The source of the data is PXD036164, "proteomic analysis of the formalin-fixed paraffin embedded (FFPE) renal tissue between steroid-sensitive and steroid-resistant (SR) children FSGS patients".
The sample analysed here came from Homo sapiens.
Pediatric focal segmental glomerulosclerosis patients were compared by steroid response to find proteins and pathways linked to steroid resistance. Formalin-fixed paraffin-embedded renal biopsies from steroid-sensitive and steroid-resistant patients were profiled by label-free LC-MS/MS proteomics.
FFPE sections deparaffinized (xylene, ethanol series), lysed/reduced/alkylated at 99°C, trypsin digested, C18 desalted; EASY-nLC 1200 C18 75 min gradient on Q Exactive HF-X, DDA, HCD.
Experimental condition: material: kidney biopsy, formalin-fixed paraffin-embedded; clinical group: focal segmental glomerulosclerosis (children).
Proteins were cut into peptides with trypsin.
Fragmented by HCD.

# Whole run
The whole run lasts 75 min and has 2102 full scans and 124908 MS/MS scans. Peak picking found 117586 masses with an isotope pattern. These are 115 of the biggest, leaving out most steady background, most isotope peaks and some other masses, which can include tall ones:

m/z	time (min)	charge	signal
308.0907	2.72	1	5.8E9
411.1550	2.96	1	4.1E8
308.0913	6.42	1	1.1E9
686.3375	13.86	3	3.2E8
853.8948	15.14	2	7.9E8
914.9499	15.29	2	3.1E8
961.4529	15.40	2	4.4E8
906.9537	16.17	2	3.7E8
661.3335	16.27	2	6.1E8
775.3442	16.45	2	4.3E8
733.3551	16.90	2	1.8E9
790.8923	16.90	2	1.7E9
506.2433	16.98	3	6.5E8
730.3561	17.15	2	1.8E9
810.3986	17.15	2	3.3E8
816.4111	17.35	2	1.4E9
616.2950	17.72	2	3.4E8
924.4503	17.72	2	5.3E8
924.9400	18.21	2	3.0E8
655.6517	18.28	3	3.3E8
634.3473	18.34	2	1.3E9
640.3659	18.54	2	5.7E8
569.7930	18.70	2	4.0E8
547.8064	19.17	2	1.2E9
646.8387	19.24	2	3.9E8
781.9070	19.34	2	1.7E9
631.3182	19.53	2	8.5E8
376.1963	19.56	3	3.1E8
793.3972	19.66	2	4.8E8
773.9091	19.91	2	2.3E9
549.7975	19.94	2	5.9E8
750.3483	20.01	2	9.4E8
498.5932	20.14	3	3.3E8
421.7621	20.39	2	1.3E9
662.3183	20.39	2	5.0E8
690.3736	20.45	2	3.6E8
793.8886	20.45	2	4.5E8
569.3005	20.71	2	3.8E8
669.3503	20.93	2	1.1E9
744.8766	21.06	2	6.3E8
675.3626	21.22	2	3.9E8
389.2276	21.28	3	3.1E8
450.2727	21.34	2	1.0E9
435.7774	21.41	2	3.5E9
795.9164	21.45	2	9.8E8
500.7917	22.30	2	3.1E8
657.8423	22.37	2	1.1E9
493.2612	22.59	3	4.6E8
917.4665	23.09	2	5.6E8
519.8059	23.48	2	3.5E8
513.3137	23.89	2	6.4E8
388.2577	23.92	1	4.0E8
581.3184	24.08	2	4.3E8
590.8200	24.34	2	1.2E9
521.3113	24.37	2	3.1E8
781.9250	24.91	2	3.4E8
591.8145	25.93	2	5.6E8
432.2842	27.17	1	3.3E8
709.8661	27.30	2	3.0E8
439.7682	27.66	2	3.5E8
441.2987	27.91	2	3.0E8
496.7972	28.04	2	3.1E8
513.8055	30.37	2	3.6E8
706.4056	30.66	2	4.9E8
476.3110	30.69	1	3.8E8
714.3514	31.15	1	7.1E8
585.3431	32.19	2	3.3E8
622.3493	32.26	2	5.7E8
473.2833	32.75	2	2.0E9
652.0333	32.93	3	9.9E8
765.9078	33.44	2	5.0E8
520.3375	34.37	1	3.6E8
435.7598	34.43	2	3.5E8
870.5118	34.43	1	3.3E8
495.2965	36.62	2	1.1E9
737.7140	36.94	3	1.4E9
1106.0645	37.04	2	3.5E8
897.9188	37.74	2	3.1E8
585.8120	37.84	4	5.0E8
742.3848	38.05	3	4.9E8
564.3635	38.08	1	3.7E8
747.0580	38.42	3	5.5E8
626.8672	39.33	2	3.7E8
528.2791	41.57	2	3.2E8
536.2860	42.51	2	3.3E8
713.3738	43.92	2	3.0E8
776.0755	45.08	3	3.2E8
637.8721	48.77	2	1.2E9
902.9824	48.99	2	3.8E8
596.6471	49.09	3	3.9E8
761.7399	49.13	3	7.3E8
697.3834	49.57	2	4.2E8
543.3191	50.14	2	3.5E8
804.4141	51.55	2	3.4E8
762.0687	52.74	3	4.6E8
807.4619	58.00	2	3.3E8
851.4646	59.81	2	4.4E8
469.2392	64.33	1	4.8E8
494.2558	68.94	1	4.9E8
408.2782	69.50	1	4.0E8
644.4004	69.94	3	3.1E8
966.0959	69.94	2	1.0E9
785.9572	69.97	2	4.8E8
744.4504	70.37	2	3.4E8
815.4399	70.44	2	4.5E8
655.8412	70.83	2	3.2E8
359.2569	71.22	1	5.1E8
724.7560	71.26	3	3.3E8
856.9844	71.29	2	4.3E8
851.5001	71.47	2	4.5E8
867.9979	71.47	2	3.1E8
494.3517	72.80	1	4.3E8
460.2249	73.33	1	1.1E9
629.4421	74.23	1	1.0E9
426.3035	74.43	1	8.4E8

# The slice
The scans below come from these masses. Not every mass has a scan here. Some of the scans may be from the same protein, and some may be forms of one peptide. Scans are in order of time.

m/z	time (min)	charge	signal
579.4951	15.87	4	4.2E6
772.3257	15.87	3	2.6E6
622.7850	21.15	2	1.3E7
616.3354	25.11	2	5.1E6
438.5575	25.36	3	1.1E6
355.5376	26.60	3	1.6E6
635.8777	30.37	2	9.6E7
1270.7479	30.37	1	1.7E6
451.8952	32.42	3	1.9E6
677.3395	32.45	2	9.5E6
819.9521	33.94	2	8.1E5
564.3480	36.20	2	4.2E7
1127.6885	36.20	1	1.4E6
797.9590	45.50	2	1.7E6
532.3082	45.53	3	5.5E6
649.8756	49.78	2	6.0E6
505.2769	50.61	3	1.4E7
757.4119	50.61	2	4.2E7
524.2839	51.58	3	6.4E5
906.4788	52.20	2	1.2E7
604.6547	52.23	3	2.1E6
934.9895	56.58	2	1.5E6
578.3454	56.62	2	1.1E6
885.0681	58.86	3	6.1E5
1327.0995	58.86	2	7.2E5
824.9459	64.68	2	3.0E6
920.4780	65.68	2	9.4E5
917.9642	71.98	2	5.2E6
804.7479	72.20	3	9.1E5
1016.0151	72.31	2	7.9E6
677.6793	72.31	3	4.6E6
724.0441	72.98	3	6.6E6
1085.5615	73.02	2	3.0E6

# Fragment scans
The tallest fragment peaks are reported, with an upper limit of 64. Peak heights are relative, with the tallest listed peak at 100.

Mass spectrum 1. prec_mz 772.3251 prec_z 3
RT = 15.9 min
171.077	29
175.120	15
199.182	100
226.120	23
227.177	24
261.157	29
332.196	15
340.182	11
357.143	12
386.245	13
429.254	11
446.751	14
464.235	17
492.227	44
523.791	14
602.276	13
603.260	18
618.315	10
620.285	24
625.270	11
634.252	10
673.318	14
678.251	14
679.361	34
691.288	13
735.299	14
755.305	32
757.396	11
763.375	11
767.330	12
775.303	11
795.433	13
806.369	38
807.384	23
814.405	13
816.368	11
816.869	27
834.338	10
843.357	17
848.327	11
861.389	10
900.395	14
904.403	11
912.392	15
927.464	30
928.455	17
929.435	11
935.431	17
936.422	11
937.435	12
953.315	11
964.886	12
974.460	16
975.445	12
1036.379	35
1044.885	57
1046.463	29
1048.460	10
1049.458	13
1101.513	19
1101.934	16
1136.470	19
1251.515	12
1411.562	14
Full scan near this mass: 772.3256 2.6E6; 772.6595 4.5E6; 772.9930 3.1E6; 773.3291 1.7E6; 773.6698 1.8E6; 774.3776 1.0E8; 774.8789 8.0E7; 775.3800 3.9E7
Peak labels:
* 261.157 = y2
* 332.196 = y3
* 492.227 = y4
* 620.285 = y5
* 806.369 = y6
* 1049.458 = y8
* 1136.470 = y9
* 1251.515 = y10
* 1411.562 = y11
* 964.886 = y15^2
* 1044.885 = y16^2
* 227.177 = b2
* 904.403 = b7
* 755.305 = b12^2
* 848.327 = b13^2
* 603.260 = y5-NH3
* 834.338 = y13-H2O^2
* 1036.379 = y16-NH3^2
* 199.182 = a2
Assignment: LLC(cam)ENHHC(cam)DSNEWQC(cam)ANK (99%)
Protein: Low-density lipoprotein receptor-related protein 2 (LRP2, P98164)

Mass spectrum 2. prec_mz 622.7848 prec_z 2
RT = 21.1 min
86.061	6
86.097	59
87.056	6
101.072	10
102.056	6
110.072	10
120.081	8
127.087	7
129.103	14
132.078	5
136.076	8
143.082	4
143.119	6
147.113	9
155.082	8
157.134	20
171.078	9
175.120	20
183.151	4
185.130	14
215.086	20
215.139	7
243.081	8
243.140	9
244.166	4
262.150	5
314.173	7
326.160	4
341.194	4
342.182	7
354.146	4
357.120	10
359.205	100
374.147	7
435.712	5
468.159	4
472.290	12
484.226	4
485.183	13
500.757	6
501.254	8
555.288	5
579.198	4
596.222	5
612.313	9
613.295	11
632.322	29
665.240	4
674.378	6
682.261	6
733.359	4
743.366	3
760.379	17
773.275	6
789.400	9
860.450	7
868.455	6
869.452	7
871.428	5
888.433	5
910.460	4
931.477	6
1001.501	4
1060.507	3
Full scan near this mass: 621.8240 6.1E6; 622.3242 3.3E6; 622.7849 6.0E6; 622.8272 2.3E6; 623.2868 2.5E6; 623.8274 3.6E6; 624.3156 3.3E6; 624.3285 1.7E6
Peak labels:
* 175.120 = y1
* 262.150 = y2
* 359.205 = y3
* 472.290 = y4
* 632.322 = y5
* 760.379 = y6
* 888.433 = y7
* 243.081 = b2
* 357.120 = b3
* 485.183 = b4
* 773.275 = b6
* 341.194 = y3-H2O
* 342.182 = y3-NH3
* 435.712 = y7-H2O^2
* 468.159 = b4-NH3
* 596.222 = b5-NH3
* 215.086 = a2
* 86.097 = immonium L/I
* 87.056 = immonium N
* 101.072 = immonium Q
Assignment: C(pyrocam)VNQQC(cam)IPSR (75%)
Protein: Low-density lipoprotein receptor-related protein 2 (LRP2, P98164), if the peptide is right

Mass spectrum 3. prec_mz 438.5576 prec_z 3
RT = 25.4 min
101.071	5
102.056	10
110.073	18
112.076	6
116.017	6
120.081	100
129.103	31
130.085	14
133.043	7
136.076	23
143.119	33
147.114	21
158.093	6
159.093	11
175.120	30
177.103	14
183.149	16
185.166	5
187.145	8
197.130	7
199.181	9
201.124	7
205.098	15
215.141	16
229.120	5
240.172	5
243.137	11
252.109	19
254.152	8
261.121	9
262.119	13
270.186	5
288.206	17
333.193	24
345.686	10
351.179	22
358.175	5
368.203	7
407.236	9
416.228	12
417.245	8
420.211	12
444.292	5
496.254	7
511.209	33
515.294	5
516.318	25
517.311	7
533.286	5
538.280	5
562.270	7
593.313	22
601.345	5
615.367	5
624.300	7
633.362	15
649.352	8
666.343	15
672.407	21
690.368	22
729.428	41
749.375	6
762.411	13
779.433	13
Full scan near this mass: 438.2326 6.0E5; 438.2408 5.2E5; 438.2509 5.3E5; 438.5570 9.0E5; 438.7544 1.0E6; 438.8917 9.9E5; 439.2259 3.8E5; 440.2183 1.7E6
Peak labels:
* 147.114 = y1
* 333.193 = y2
* 496.254 = y3
* 593.313 = y4
* 690.368 = y5
* 345.686 = y5^2
* 252.109 = b2
* 351.179 = b3
* 511.209 = b4
* 624.300 = b5
* 129.103 = y1-H2O
* 130.085 = y1-NH3
* 358.175 = int PPY
* 110.073 = immonium H
* 133.043 = immonium C(cam)
* 136.076 = immonium Y
* 159.093 = immonium W
Assignment: NHVC(cam)IPPYWK (99%)
Protein: Low-density lipoprotein receptor-related protein 2 (LRP2, P98164)

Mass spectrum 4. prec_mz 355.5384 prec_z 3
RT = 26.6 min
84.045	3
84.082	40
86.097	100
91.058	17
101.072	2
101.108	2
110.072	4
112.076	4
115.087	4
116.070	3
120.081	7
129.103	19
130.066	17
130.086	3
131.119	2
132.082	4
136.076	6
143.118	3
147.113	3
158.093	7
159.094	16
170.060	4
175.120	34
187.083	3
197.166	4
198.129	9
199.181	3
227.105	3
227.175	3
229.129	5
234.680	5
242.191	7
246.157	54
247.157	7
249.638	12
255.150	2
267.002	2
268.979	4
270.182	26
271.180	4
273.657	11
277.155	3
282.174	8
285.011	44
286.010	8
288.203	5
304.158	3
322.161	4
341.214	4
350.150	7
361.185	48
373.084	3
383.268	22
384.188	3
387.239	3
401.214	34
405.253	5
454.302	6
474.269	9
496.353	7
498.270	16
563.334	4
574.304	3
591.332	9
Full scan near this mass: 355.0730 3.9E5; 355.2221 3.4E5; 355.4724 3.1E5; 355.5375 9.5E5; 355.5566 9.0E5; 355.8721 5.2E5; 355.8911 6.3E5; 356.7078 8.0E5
Peak labels:
* 175.120 = y1
* 246.157 = y2
* 361.185 = y3
* 474.269 = y4
* 242.191 = b2
* 405.253 = b3
* 591.332 = b4
* 158.093 = y1-NH3
* 229.129 = y2-NH3
* 322.161 = y5-NH3^2
* 387.239 = b3-H2O
* 574.304 = b4-NH3
* 101.108 = a1
* 563.334 = a4
* 277.155 = int LY
* 350.150 = int YW
* 84.082 = immonium K-NH3
* 86.097 = immonium L/I
* 136.076 = immonium Y
* 159.094 = immonium W
Assignment: KLYWLDAR (99%)
Protein: Low-density lipoprotein receptor-related protein 2 (LRP2, P98164)

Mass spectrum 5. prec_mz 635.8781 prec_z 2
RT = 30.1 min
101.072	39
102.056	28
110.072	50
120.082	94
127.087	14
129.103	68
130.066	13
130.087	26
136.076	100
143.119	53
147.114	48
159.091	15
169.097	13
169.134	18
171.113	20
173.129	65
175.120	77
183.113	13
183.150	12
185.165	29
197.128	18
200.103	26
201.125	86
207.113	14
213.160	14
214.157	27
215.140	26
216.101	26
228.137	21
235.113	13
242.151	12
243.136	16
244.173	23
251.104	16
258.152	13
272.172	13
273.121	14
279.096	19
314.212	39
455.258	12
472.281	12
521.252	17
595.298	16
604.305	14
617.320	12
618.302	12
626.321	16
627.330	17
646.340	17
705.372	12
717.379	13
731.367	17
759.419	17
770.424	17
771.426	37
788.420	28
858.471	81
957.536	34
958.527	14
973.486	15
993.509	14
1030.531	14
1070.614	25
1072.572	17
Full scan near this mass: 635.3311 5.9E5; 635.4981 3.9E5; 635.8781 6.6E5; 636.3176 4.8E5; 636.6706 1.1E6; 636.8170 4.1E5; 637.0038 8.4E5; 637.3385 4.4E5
Peak labels:
* 175.120 = y1
* 272.172 = y2
* 472.281 = y4
* 771.426 = y7
* 858.471 = y8
* 957.536 = y9
* 1070.614 = y10
* 201.125 = b2
* 314.212 = b3
* 455.258 = y4-NH3
* 183.113 = b2-H2O
* 173.129 = a2
* 102.056 = immonium E
Assignment: TVLVSEGIVTPR (99%)
Protein: Low-density lipoprotein receptor-related protein 2 (LRP2, P98164)

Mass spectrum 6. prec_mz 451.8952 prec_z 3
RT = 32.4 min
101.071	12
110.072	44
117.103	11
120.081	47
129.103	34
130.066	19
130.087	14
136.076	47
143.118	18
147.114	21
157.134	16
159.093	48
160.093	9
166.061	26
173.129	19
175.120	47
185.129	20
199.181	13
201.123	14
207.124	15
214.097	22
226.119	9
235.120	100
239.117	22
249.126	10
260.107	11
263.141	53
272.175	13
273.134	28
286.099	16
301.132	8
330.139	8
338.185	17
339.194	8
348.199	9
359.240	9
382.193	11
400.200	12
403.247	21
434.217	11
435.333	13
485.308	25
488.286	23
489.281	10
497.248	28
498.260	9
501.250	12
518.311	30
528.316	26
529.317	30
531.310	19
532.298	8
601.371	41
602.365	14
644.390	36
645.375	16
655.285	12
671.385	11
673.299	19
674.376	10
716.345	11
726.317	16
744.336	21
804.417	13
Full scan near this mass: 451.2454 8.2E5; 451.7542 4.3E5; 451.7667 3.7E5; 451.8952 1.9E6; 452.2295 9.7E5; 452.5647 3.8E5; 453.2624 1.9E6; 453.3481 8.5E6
Peak labels:
* 263.141 = y2
* 400.200 = y3
* 239.117 = b2
* 338.185 = b3
* 501.250 = b4
* 673.299 = b6
* 744.336 = b7
* 382.193 = y3-H2O
* 655.285 = b6-H2O
* 716.345 = a7
* 110.072 = immonium H
* 120.081 = immonium F
* 136.076 = immonium Y
Assignment: HTVYDGALPHPF (99%)
Protein: Low-density lipoprotein receptor-related protein 2 (LRP2, P98164)

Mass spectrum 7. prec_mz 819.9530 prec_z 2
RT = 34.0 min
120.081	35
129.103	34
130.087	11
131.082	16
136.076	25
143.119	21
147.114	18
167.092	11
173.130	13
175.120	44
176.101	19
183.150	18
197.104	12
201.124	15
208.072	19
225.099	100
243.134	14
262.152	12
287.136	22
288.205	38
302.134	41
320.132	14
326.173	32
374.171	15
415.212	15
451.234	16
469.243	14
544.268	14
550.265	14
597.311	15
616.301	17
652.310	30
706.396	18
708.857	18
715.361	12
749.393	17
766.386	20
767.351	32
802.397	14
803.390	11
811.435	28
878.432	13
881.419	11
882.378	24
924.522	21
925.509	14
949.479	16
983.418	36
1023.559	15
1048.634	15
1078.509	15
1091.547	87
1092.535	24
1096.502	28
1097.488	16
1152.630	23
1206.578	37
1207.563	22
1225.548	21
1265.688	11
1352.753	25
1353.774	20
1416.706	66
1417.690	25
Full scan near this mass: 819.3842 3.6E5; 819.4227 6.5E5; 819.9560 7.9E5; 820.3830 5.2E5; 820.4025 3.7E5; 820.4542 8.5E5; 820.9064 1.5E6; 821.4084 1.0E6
Peak labels:
* 175.120 = y1
* 288.205 = y2
* 597.311 = y5
* 811.435 = y7
* 924.522 = y8
* 1152.630 = y10
* 1352.753 = y12
* 287.136 = b2
* 374.171 = b3
* 616.301 = b5
* 715.361 = b6
* 469.243 = b4-H2O
* 131.082 = a1
Assignment: (cam)-TQSIEVLTLHGDIR (70%)
Protein: Low-density lipoprotein receptor-related protein 2 (LRP2, P98164), if the peptide is right

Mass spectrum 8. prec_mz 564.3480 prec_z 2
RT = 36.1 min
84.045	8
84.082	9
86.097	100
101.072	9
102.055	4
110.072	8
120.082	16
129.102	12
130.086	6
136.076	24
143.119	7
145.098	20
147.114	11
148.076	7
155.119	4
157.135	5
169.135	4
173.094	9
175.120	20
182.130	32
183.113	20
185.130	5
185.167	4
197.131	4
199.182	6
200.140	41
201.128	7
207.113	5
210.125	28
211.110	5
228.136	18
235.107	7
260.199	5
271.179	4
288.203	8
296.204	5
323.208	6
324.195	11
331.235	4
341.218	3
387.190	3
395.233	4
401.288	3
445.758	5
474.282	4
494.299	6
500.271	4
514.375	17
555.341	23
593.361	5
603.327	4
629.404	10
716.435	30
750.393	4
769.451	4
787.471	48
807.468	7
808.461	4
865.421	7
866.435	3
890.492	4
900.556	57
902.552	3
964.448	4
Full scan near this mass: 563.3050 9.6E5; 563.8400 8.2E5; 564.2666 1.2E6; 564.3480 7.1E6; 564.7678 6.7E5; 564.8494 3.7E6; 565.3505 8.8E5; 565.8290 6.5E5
Peak labels:
* 175.120 = y1
* 288.203 = y2
* 401.288 = y3
* 514.375 = y4
* 629.404 = y5
* 716.435 = y6
* 787.471 = y7
* 900.556 = y8
* 228.136 = b2
* 341.218 = b3
* 271.179 = y2-NH3
* 769.451 = y7-H2O
* 210.125 = b2-H2O
* 211.110 = b2-NH3
* 323.208 = b3-H2O
* 324.195 = b3-NH3
* 395.233 = b4-NH3
* 101.072 = a1
* 200.140 = a2
* 555.341 = p-H2O^2
* 157.135 = int IA-CO
* 185.130 = int IA
* 387.190 = int IASD
* 84.045 = immonium Q-NH3
* 86.097 = immonium L/I
Assignment: QVIASDLIIR (99%)
Protein: Low-density lipoprotein receptor-related protein 2 (LRP2, P98164)

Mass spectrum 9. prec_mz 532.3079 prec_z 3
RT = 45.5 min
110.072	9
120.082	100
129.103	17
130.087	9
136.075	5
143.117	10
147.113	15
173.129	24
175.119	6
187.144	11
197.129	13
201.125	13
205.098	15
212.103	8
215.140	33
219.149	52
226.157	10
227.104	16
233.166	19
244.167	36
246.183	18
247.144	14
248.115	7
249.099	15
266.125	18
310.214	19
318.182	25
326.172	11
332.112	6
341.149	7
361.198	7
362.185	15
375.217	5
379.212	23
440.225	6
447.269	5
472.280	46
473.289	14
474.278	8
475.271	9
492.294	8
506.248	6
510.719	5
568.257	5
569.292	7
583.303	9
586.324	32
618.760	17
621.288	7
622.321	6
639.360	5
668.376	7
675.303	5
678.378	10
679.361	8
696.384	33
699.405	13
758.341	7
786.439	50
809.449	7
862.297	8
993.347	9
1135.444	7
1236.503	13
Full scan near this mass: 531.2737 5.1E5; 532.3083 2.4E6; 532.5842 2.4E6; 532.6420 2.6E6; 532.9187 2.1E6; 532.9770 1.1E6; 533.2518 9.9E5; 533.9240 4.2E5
Peak labels:
* 147.113 = y1
* 246.183 = y2
* 375.217 = y3
* 472.280 = y4
* 586.324 = y5
* 699.405 = y6
* 786.439 = y7
* 266.125 = b2
* 379.212 = b3
* 492.294 = b4
* 639.360 = b5
* 696.384 = b6
* 129.103 = y1-H2O
* 130.087 = y1-NH3
* 569.292 = y5-NH3
* 248.115 = b2-H2O
* 249.099 = b2-NH3
* 361.198 = b3-H2O
* 362.185 = b3-NH3
* 474.278 = b4-H2O
* 475.271 = b4-NH3
* 678.378 = b6-H2O
* 679.361 = b6-NH3
* 173.129 = int IS-CO
* 201.125 = int IS
* 205.098 = int FG
* 212.103 = int NP
* 227.104 = int PE
* 318.182 = int IFG
* 326.172 = int PEV
* 341.149 = int NPE
* 110.072 = immonium H
* 120.082 = immonium F
Assignment: QHIIFGISLNPEVK (99%)
Protein: Low-density lipoprotein receptor-related protein 2 (LRP2, P98164)

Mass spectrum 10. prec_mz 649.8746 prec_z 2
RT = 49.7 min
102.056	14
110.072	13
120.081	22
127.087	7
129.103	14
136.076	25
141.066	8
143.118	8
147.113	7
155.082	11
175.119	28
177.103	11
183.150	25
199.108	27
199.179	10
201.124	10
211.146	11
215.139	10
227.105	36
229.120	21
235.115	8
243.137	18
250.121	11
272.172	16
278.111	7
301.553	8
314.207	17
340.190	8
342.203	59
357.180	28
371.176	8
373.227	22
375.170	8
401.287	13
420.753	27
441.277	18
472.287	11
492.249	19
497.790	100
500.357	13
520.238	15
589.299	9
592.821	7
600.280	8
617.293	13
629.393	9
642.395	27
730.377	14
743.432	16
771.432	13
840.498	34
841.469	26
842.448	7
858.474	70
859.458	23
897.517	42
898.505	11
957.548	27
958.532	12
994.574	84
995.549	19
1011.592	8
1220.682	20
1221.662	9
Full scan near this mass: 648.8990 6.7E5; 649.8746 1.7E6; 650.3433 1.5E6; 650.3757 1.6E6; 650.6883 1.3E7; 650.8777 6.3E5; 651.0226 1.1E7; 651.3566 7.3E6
Relative to scan 5, the neutral mass is about 27.99 Da heavier. The peaks in common include scan 5's y1, y2, y4, y7, y8 and y9. Shifted by that mass: scan 5's b2 to 229.120, b3 to 342.203.
Peak labels:
* 175.119 = y1
* 272.172 = y2
* 373.227 = y3
* 472.287 = y4
* 642.395 = y6
* 771.432 = y7
* 858.474 = y8
* 957.548 = y9
* 229.120 = b2
* 342.203 = b3
* 441.277 = b4
* 102.056 = a1
* 201.124 = a2
* 314.207 = a3
Assignment: (fo)-TVLVSEGIVTPR (85%)
Protein: Low-density lipoprotein receptor-related protein 2 (LRP2, P98164)

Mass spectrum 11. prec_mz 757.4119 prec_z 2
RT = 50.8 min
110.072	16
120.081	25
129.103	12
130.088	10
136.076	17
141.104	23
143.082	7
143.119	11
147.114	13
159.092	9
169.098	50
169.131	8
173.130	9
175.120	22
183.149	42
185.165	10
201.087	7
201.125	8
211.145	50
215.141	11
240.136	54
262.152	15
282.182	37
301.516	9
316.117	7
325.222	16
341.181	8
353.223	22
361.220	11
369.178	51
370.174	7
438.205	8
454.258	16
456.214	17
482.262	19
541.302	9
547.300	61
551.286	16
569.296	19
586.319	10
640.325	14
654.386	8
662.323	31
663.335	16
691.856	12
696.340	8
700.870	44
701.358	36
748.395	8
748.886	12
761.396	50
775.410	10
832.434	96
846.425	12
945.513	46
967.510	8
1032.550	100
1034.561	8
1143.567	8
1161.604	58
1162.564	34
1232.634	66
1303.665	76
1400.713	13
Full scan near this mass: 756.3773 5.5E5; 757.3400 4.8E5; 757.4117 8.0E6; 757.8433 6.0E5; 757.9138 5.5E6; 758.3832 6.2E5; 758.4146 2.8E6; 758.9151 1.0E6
Peak labels:
* 175.120 = y1
* 262.152 = y2
* 361.220 = y3
* 547.300 = y4
* 662.323 = y5
* 761.396 = y6
* 832.434 = y7
* 945.513 = y8
* 1032.550 = y9
* 1161.604 = y10
* 1232.634 = y11
* 1303.665 = y12
* 1400.713 = y13
* 700.870 = y13^2
* 211.145 = b2
* 282.182 = b3
* 353.223 = b4
* 482.262 = b5
* 569.296 = b6
* 967.510 = b10
* 1143.567 = y10-H2O
* 691.856 = y13-H2O^2
* 551.286 = b6-H2O
* 183.149 = a2
* 325.222 = a4
* 541.302 = a6
* 748.395 = p-H2O^2
* 748.886 = p-NH3^2
* 141.104 = int PA-CO
* 143.082 = int AA
* 169.098 = int PA
* 173.130 = int SL-CO
* 201.087 = int AE
* 201.125 = int SL
* 240.136 = int PAA
* 369.178 = int PAAE
* 159.092 = immonium W
Assignment: LPAAESLAVDWVSR (99%)
Protein: Low-density lipoprotein receptor-related protein 2 (LRP2, P98164)

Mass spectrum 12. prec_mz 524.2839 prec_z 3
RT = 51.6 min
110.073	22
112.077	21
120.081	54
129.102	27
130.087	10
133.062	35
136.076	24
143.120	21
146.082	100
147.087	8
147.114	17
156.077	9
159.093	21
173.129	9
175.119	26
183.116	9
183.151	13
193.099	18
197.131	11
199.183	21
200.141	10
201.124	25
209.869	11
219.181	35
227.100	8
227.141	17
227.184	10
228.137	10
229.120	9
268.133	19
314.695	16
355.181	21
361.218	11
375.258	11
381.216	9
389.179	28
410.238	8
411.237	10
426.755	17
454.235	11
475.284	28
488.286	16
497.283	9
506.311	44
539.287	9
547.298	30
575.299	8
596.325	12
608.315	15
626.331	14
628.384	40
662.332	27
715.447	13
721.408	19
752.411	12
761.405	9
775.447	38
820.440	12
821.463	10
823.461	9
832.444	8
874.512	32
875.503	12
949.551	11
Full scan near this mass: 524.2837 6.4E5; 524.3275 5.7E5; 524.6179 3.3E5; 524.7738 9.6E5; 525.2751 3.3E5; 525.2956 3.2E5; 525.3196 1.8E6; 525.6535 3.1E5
Compared with scan 11, this peptide measures about 57.02 Da heavier. The peaks in common include that scan's y1, y3, y4, y5, y6 and y7. Moved by the same mass: that scan's b4 to 410.238, b5 to 539.287.
Peak labels:
* 175.119 = y1
* 361.218 = y3
* 547.298 = y4
* 662.332 = y5
* 761.405 = y6
* 832.444 = y7
* 410.238 = b4
* 539.287 = b5
* 608.315 = b6-H2O
* 143.120 = a1
* 159.093 = immonium W
Assignment: (cam)-LPAAESLAVDWVSR (70%)
Protein: Low-density lipoprotein receptor-related protein 2 (LRP2, P98164), if the peptide is right

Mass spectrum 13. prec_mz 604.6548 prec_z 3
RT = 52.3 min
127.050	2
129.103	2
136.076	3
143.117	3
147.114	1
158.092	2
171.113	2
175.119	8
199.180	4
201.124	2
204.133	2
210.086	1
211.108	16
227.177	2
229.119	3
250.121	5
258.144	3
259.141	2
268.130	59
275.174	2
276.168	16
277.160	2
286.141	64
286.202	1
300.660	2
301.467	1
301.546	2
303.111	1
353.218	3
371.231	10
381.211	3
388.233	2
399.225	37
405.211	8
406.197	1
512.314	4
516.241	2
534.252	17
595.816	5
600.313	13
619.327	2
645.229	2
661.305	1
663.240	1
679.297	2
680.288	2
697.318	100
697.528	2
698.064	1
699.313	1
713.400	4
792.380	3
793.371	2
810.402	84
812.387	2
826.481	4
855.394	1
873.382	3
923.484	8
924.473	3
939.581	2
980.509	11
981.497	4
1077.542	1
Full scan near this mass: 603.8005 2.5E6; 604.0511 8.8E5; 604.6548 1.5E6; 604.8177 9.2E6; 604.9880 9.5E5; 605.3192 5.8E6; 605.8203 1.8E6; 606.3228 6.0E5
Peak labels:
* 175.119 = y1
* 388.233 = y3
* 600.313 = y5
* 300.660 = y5^2
* 713.400 = y6
* 826.481 = y7
* 303.111 = b3
* 663.240 = b7
* 873.382 = b9
* 158.092 = y1-NH3
* 645.229 = b7-H2O
Assignment: C(cam)AAEGSSPLLLLPDNVR (90%)
Protein: Low-density lipoprotein receptor-related protein 2 (LRP2, P98164)

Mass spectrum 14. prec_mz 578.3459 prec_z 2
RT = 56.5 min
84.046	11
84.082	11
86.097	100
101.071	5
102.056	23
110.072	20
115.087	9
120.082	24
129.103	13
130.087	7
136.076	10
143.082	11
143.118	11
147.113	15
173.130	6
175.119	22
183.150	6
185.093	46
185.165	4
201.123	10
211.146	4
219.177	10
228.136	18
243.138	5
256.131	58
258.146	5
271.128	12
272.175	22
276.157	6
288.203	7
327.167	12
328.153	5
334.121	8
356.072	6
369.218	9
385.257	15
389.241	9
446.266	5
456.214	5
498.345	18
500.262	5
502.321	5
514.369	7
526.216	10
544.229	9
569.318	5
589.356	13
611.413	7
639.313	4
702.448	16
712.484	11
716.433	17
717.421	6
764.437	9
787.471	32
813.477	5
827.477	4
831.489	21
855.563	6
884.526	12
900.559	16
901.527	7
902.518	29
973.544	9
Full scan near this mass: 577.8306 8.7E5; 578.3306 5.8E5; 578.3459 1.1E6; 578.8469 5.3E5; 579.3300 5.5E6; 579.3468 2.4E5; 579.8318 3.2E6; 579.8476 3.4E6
Compared with scan 8, this peptide measures about 28.00 Da heavier. Recurring here: that scan's y1, y2, y4, y6, y7 and y8. Moved by the same mass: scan 8's b2 to 256.131, b3 to 369.218.
Peak labels:
* 175.119 = y1
* 288.203 = y2
* 514.369 = y4
* 716.433 = y6
* 787.471 = y7
* 900.559 = y8
* 256.131 = b2
* 369.218 = b3
* 228.136 = a2
* 84.046 = immonium Q-NH3
* 86.097 = immonium L/I
* 101.071 = immonium Q
Assignment: (fo)-QVIASDLIIR (85%)
Protein: Low-density lipoprotein receptor-related protein 2 (LRP2, P98164)

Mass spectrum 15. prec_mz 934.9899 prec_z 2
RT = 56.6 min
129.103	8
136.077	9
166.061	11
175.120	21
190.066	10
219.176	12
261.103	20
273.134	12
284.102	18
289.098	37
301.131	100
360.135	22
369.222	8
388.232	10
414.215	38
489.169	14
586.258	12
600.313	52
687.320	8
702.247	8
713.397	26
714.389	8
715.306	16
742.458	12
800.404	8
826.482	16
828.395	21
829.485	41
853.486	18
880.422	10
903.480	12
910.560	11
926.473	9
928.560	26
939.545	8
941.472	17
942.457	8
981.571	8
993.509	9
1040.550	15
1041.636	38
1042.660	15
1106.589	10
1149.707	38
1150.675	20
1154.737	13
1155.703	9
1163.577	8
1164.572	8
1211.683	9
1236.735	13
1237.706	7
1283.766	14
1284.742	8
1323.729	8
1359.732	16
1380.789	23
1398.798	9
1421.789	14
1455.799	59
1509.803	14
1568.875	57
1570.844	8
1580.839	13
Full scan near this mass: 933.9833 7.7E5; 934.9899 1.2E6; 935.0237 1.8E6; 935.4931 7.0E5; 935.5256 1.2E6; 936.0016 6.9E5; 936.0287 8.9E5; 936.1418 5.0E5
Relative to scan 13, this peptide measures about 57.02 Da heavier. Shared peaks include that scan's y1, y3, y5, y6 and y7. Moved by the same mass: that scan's b3 to 360.135.
Peak labels:
* 175.120 = y1
* 388.232 = y3
* 600.313 = y5
* 713.397 = y6
* 826.482 = y7
* 1149.707 = y10
* 1236.735 = y11
* 1380.789 = y13
* 289.098 = b2
* 360.135 = b3
* 702.247 = b7-H2O
* 190.066 = a1
* 261.103 = a2
* 926.473 = p-NH3^2
Assignment: (cam)-C(cam)AAEGSSPLLLLPDNVR (70%)
Protein: Low-density lipoprotein receptor-related protein 2 (LRP2, P98164), if the peptide is right

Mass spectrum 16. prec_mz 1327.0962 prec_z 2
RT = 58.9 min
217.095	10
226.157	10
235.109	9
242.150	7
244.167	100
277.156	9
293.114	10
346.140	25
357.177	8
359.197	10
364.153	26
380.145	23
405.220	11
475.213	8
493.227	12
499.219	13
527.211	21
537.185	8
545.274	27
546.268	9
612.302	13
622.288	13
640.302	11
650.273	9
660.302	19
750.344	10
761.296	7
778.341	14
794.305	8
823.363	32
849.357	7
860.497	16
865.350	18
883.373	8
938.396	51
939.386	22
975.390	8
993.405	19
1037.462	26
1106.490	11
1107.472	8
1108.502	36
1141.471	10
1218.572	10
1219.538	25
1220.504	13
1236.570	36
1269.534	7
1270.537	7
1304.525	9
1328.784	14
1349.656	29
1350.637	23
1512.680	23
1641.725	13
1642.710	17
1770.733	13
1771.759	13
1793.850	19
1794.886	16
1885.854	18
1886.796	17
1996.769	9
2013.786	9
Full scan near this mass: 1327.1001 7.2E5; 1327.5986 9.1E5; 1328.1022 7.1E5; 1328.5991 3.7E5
Peak labels:
* 244.167 = y2
* 359.197 = y3
* 545.274 = y4
* 660.302 = y5
* 823.363 = y6
* 938.396 = y7
* 1037.462 = y8
* 1108.502 = y9
* 1236.570 = y10
* 1349.656 = y11
* 1512.680 = y12
* 1641.725 = y13
* 235.109 = b2
* 364.153 = b3
* 527.211 = b4
* 640.302 = b5
* 883.373 = b7
* 1141.471 = b9
* 1304.525 = b10
* 226.157 = y2-H2O
* 1219.538 = y10-NH3
* 217.095 = b2-H2O
* 346.140 = b3-H2O
* 622.288 = b5-H2O
* 750.344 = b6-H2O
* 499.219 = a4
* 612.302 = a5
* 242.150 = int LQ
* 277.156 = int YL
* 293.114 = int EY
* 357.177 = int LQD
* 380.145 = int SEY
* 537.185 = int DEEY
Assignment: FSEYLQDEEYIQAVDYDWDPK (99%)
Protein: Low-density lipoprotein receptor-related protein 2 (LRP2, P98164)

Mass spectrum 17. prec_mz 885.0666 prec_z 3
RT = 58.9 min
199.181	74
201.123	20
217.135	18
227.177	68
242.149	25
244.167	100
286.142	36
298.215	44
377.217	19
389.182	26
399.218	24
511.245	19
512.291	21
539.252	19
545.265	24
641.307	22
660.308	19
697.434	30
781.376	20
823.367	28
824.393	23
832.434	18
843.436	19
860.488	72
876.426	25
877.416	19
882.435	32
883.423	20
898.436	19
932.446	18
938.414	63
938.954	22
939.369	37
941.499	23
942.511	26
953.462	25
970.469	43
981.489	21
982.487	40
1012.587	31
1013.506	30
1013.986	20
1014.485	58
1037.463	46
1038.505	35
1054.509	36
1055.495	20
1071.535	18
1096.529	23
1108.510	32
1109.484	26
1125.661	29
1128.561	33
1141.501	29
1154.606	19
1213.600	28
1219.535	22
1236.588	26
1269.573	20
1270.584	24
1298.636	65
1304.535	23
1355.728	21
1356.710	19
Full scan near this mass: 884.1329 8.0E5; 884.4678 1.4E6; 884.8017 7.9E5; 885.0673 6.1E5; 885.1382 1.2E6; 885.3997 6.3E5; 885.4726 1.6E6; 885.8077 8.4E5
Same neutral mass as scan 16, in a different charge state and at about the same time. Recurring here: scan 16's b10, y2, y4, y5, y6, y8 and y9.
Peak labels:
* 244.167 = y2
* 545.265 = y4
* 660.308 = y5
* 823.367 = y6
* 1037.463 = y8
* 1108.510 = y9
* 1304.535 = b10
* 1219.535 = y10-NH3
* 1055.495 = y17-NH3^2
Assignment: FSEYLQDEEYIQAVDYDWDPK (90%)
Protein: Low-density lipoprotein receptor-related protein 2 (LRP2, P98164)
Probably mixed in: KVDIAGIYPPVTTPFTATAEVDYGK [z=3] - b7 697.434, y7 781.376, b8 860.488, y9 953.462, y10 1054.509, y12 1298.636

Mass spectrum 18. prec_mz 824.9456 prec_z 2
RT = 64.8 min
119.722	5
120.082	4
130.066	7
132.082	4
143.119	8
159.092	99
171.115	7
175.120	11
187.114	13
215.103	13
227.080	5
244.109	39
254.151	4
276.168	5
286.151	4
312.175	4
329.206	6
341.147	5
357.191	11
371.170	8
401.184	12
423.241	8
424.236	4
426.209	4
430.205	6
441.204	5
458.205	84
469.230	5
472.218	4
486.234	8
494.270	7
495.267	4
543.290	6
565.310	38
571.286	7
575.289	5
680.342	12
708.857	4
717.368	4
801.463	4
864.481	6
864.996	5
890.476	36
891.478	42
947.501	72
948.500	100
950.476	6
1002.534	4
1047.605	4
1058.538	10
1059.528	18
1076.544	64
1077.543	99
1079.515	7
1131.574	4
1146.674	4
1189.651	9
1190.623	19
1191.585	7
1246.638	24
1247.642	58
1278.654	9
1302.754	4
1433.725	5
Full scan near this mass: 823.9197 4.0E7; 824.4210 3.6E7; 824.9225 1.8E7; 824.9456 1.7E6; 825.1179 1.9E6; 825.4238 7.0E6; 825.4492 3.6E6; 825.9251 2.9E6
Peak labels:
* 175.120 = y1
* 575.289 = y4
* 801.463 = y6
* 1002.534 = y8
* 1131.574 = y9
* 1278.654 = y10
* 171.115 = b2
* 254.151 = b3-H2O
* 143.119 = a2
* 120.082 = immonium F
* 159.092 = immonium W
Assignment: GITVFENSIIWVDR (55%)
Protein: Low-density lipoprotein receptor-related protein 2 (LRP2, P98164), if the peptide is right

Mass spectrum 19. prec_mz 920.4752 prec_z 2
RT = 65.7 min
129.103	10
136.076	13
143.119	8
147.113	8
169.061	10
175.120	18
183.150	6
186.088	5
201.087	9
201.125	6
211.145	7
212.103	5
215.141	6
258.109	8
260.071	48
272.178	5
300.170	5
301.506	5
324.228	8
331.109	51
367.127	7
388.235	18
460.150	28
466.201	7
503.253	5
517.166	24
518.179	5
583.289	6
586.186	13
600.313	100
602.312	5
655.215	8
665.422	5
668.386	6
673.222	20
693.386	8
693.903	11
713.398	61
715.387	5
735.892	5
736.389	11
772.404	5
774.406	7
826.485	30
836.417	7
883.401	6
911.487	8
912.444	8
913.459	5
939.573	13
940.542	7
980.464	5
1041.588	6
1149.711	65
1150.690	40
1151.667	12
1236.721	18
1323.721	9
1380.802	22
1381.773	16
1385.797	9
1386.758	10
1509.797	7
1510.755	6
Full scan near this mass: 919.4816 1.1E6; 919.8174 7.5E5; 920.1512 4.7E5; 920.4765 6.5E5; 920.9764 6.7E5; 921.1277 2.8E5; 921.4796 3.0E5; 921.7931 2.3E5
Compared with scan 13, this peptide measures about 27.99 Da heavier. Shared peaks include that scan's y1, y3, y5, y6 and y7. Shifted by that mass: that scan's b3 to 331.109.
Peak labels:
* 175.120 = y1
* 388.235 = y3
* 503.253 = y4
* 600.313 = y5
* 713.398 = y6
* 826.485 = y7
* 939.573 = y8
* 1149.711 = y10
* 1236.721 = y11
* 1380.802 = y13
* 260.071 = b2
* 331.109 = b3
* 460.150 = b4
* 517.166 = b5
* 583.289 = y5-NH3
* 586.186 = b6-H2O
* 673.222 = b7-H2O
* 183.150 = int PL-CO
* 201.087 = int AE
* 211.145 = int PL
* 258.109 = int AEG
* 324.228 = int PLL
Assignment: (fo)-C(cam)AAEGSSPLLLLPDNVR (90%)
Protein: Low-density lipoprotein receptor-related protein 2 (LRP2, P98164)

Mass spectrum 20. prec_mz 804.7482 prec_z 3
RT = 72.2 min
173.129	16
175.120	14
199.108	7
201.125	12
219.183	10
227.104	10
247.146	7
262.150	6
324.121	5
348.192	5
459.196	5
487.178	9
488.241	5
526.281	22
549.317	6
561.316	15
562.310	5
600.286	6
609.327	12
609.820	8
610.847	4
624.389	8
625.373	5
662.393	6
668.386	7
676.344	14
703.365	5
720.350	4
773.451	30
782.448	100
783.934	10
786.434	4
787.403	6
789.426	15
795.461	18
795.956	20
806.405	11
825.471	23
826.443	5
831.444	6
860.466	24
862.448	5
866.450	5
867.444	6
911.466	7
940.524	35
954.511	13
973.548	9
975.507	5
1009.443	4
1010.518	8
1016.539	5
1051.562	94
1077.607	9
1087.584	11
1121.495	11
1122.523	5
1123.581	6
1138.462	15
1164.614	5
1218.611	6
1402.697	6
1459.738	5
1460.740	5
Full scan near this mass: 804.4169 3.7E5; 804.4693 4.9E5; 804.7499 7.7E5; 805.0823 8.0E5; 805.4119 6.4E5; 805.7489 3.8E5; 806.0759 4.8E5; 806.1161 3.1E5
Peak labels:
* 175.120 = y1
* 262.150 = y2
* 561.316 = y4
* 676.344 = y5
* 789.426 = y6
* 860.466 = y7
* 973.548 = y8
* 1087.584 = y9
* 1218.611 = y10
* 609.820 = y10^2
* 1402.697 = y12
* 1459.738 = y13
* 201.125 = b2
* 348.192 = b3
* 173.129 = a2
* 1460.740 = y13 13C
Assignment: TVFASISM(ox)VGPSMNLALDWISR via the M+1 peak (90%) or TVFASISMVGP(ox)SMNLALDWISR via the M+1 peak (5%)
Protein: Low-density lipoprotein receptor-related protein 2 (LRP2, P98164)

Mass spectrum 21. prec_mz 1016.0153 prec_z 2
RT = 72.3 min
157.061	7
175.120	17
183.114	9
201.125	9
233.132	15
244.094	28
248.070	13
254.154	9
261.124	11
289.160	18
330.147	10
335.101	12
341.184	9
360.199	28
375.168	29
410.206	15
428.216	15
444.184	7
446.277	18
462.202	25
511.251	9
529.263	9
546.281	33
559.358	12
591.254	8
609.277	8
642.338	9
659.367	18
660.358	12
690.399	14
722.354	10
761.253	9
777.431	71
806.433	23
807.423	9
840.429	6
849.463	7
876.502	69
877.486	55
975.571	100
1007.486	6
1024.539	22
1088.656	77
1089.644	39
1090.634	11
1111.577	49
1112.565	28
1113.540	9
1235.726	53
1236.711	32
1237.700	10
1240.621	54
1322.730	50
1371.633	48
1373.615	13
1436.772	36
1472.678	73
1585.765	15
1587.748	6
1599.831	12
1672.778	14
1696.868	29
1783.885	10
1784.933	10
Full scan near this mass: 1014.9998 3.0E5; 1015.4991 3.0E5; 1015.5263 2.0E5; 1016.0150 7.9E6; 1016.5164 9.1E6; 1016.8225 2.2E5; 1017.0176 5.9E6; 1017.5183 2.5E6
Peak labels:
* 175.120 = y1
* 446.277 = y4
* 559.358 = y5
* 690.399 = y6
* 777.431 = y7
* 876.502 = y8
* 975.571 = y9
* 1088.656 = y10
* 1235.726 = y11
* 248.070 = b2
* 335.101 = b3
* 1472.678 = b13
* 1585.765 = b14
* 1672.778 = b15
* 1007.486 = p-NH3^2
* 233.132 = int PY-CO
* 261.124 = int PY
* 375.168 = int PYN
* 462.202 = int SPYN
* 722.354 = int PYNSFI
Assignment: SC(cam)SPYNSFIVVSMLSAIR (99%)
Protein: Low-density lipoprotein receptor-related protein 2 (LRP2, P98164)
Probably mixed in: LSASSLTMESFAFLWAGGR [z=2] - b2 201.125, y4 360.199, y5 546.281, y6 659.367, b7 660.358, y7 806.433, y9 1024.539, y10 1111.577, y11 1240.621

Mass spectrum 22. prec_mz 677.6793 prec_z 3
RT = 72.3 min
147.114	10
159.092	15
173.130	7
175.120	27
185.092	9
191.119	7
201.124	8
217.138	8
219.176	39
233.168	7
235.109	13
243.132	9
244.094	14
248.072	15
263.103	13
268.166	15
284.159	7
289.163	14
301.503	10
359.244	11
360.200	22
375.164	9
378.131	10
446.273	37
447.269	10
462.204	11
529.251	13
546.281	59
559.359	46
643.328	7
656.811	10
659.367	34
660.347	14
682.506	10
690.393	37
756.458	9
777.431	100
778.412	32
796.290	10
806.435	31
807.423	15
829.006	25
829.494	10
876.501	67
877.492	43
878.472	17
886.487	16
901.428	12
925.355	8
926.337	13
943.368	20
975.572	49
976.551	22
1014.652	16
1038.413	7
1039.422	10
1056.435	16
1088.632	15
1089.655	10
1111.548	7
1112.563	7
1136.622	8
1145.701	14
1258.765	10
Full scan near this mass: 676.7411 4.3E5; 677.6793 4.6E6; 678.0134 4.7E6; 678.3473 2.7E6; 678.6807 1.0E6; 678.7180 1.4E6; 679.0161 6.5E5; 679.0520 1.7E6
The same neutral mass as scan 21, at another charge and at about the same time. The peaks in common include that scan's y1, y4, y5, y6, y7, y8, y9 and y10.
Peak labels:
* 175.120 = y1
* 359.244 = y3
* 446.273 = y4
* 559.359 = y5
* 690.393 = y6
* 777.431 = y7
* 876.501 = y8
* 975.572 = y9
* 1088.632 = y10
* 248.072 = b2
* 796.290 = b7
* 943.368 = b8
* 1056.435 = b9
* 925.355 = b8-H2O
* 926.337 = b8-NH3
* 1039.422 = b9-NH3
Assignment: SC(cam)SPYNSFIVVSMLSAIR (99%)
Protein: Low-density lipoprotein receptor-related protein 2 (LRP2, P98164)

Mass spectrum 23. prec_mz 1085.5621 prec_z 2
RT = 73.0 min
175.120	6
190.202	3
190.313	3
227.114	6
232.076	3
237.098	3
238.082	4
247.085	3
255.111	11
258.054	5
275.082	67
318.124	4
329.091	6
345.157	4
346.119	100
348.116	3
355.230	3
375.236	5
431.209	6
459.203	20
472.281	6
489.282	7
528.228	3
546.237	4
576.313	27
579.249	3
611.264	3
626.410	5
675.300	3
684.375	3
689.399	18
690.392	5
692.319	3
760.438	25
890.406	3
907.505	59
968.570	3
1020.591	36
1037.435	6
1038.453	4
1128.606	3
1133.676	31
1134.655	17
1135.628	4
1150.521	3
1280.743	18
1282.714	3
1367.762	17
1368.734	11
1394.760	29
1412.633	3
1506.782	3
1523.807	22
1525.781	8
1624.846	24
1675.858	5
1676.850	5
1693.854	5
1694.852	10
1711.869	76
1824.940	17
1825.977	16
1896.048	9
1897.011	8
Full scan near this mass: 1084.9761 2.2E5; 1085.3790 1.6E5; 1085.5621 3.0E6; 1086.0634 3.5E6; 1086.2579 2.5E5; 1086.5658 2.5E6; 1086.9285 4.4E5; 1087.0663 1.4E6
Peak labels:
* 175.120 = y1
* 375.236 = y3
* 489.282 = y4
* 576.313 = y5
* 689.399 = y6
* 760.438 = y7
* 907.505 = y8
* 1020.591 = y9
* 1133.676 = y10
* 1280.743 = y11
* 1394.760 = y12
* 1523.807 = y13
* 1896.048 = y17
* 275.082 = b2
* 346.119 = b3
* 459.203 = b4
* 546.237 = b5
* 1037.435 = b9
* 1150.521 = b10
* 1506.782 = y13-NH3
* 1694.852 = y15-NH3
* 258.054 = b2-NH3
* 329.091 = b3-NH3
* 528.228 = b5-H2O
* 247.085 = a2
* 318.124 = a3
* 431.209 = a4
* 232.076 = int C(cam)A
Assignment: NC(cam)AISTENFLIFALSNSLR (99%)
Protein: Low-density lipoprotein receptor-related protein 2 (LRP2, P98164)

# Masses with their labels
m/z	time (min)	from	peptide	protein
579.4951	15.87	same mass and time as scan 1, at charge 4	LLC(cam)ENHHC(cam)DSNEWQC(cam)ANK	LRP2
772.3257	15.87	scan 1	LLC(cam)ENHHC(cam)DSNEWQC(cam)ANK	LRP2
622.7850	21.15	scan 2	C(pyrocam)VNQQC(cam)IPSR (uncertain)	LRP2, if the peptide is right
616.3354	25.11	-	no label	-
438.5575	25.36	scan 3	NHVC(cam)IPPYWK	LRP2
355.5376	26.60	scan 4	KLYWLDAR	LRP2
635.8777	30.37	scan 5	TVLVSEGIVTPR	LRP2
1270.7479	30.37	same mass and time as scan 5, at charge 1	TVLVSEGIVTPR	LRP2
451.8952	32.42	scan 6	HTVYDGALPHPF	LRP2
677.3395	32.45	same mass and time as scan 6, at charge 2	HTVYDGALPHPF	LRP2
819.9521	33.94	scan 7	(cam)-TQSIEVLTLHGDIR (uncertain)	LRP2, if the peptide is right
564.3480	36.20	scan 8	QVIASDLIIR	LRP2
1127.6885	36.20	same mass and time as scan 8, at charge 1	QVIASDLIIR	LRP2
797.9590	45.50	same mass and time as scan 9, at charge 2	QHIIFGISLNPEVK	LRP2
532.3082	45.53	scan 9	QHIIFGISLNPEVK	LRP2
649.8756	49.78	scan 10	(fo)-TVLVSEGIVTPR	LRP2
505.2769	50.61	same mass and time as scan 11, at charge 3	LPAAESLAVDWVSR	LRP2
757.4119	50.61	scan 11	LPAAESLAVDWVSR	LRP2
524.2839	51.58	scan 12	(cam)-LPAAESLAVDWVSR (uncertain)	LRP2, if the peptide is right
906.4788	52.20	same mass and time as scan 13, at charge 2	C(cam)AAEGSSPLLLLPDNVR	LRP2
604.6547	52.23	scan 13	C(cam)AAEGSSPLLLLPDNVR	LRP2
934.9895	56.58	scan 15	(cam)-C(cam)AAEGSSPLLLLPDNVR (uncertain)	LRP2, if the peptide is right
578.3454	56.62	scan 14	(fo)-QVIASDLIIR	LRP2
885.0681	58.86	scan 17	FSEYLQDEEYIQAVDYDWDPK	LRP2
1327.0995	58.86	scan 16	FSEYLQDEEYIQAVDYDWDPK	LRP2
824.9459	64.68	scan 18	GITVFENSIIWVDR (uncertain)	LRP2, if the peptide is right
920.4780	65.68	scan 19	(fo)-C(cam)AAEGSSPLLLLPDNVR	LRP2
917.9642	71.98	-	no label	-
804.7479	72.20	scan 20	TVFASISM(ox)VGPSMNLALDWISR via the M+1 peak (site uncertain)	LRP2
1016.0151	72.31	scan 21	SC(cam)SPYNSFIVVSMLSAIR	LRP2
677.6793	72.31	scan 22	SC(cam)SPYNSFIVVSMLSAIR	LRP2
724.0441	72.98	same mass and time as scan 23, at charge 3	NC(cam)AISTENFLIFALSNSLR	LRP2
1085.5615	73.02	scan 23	NC(cam)AISTENFLIFALSNSLR	LRP2

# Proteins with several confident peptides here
- Scans 1, 3, 4, 5, 6, 8, 9, 10, 11, 13, 14, 16, 17, 19, 20, 21, 22 and 23: 13 peptides of Low-density lipoprotein receptor-related protein 2 (LRP2, P98164). These scans cover residues 1634-1643, 1753-1766, 1812-1833, 2057-2074, 2226-2237, 2381-2399, 3269-3290, 3400-3411, 3587-3604, 3851-3860, 4047-4063 and 4074-4094 of its 4655 residues. Scans 2, 7, 12, 15 and 18 may belong here too.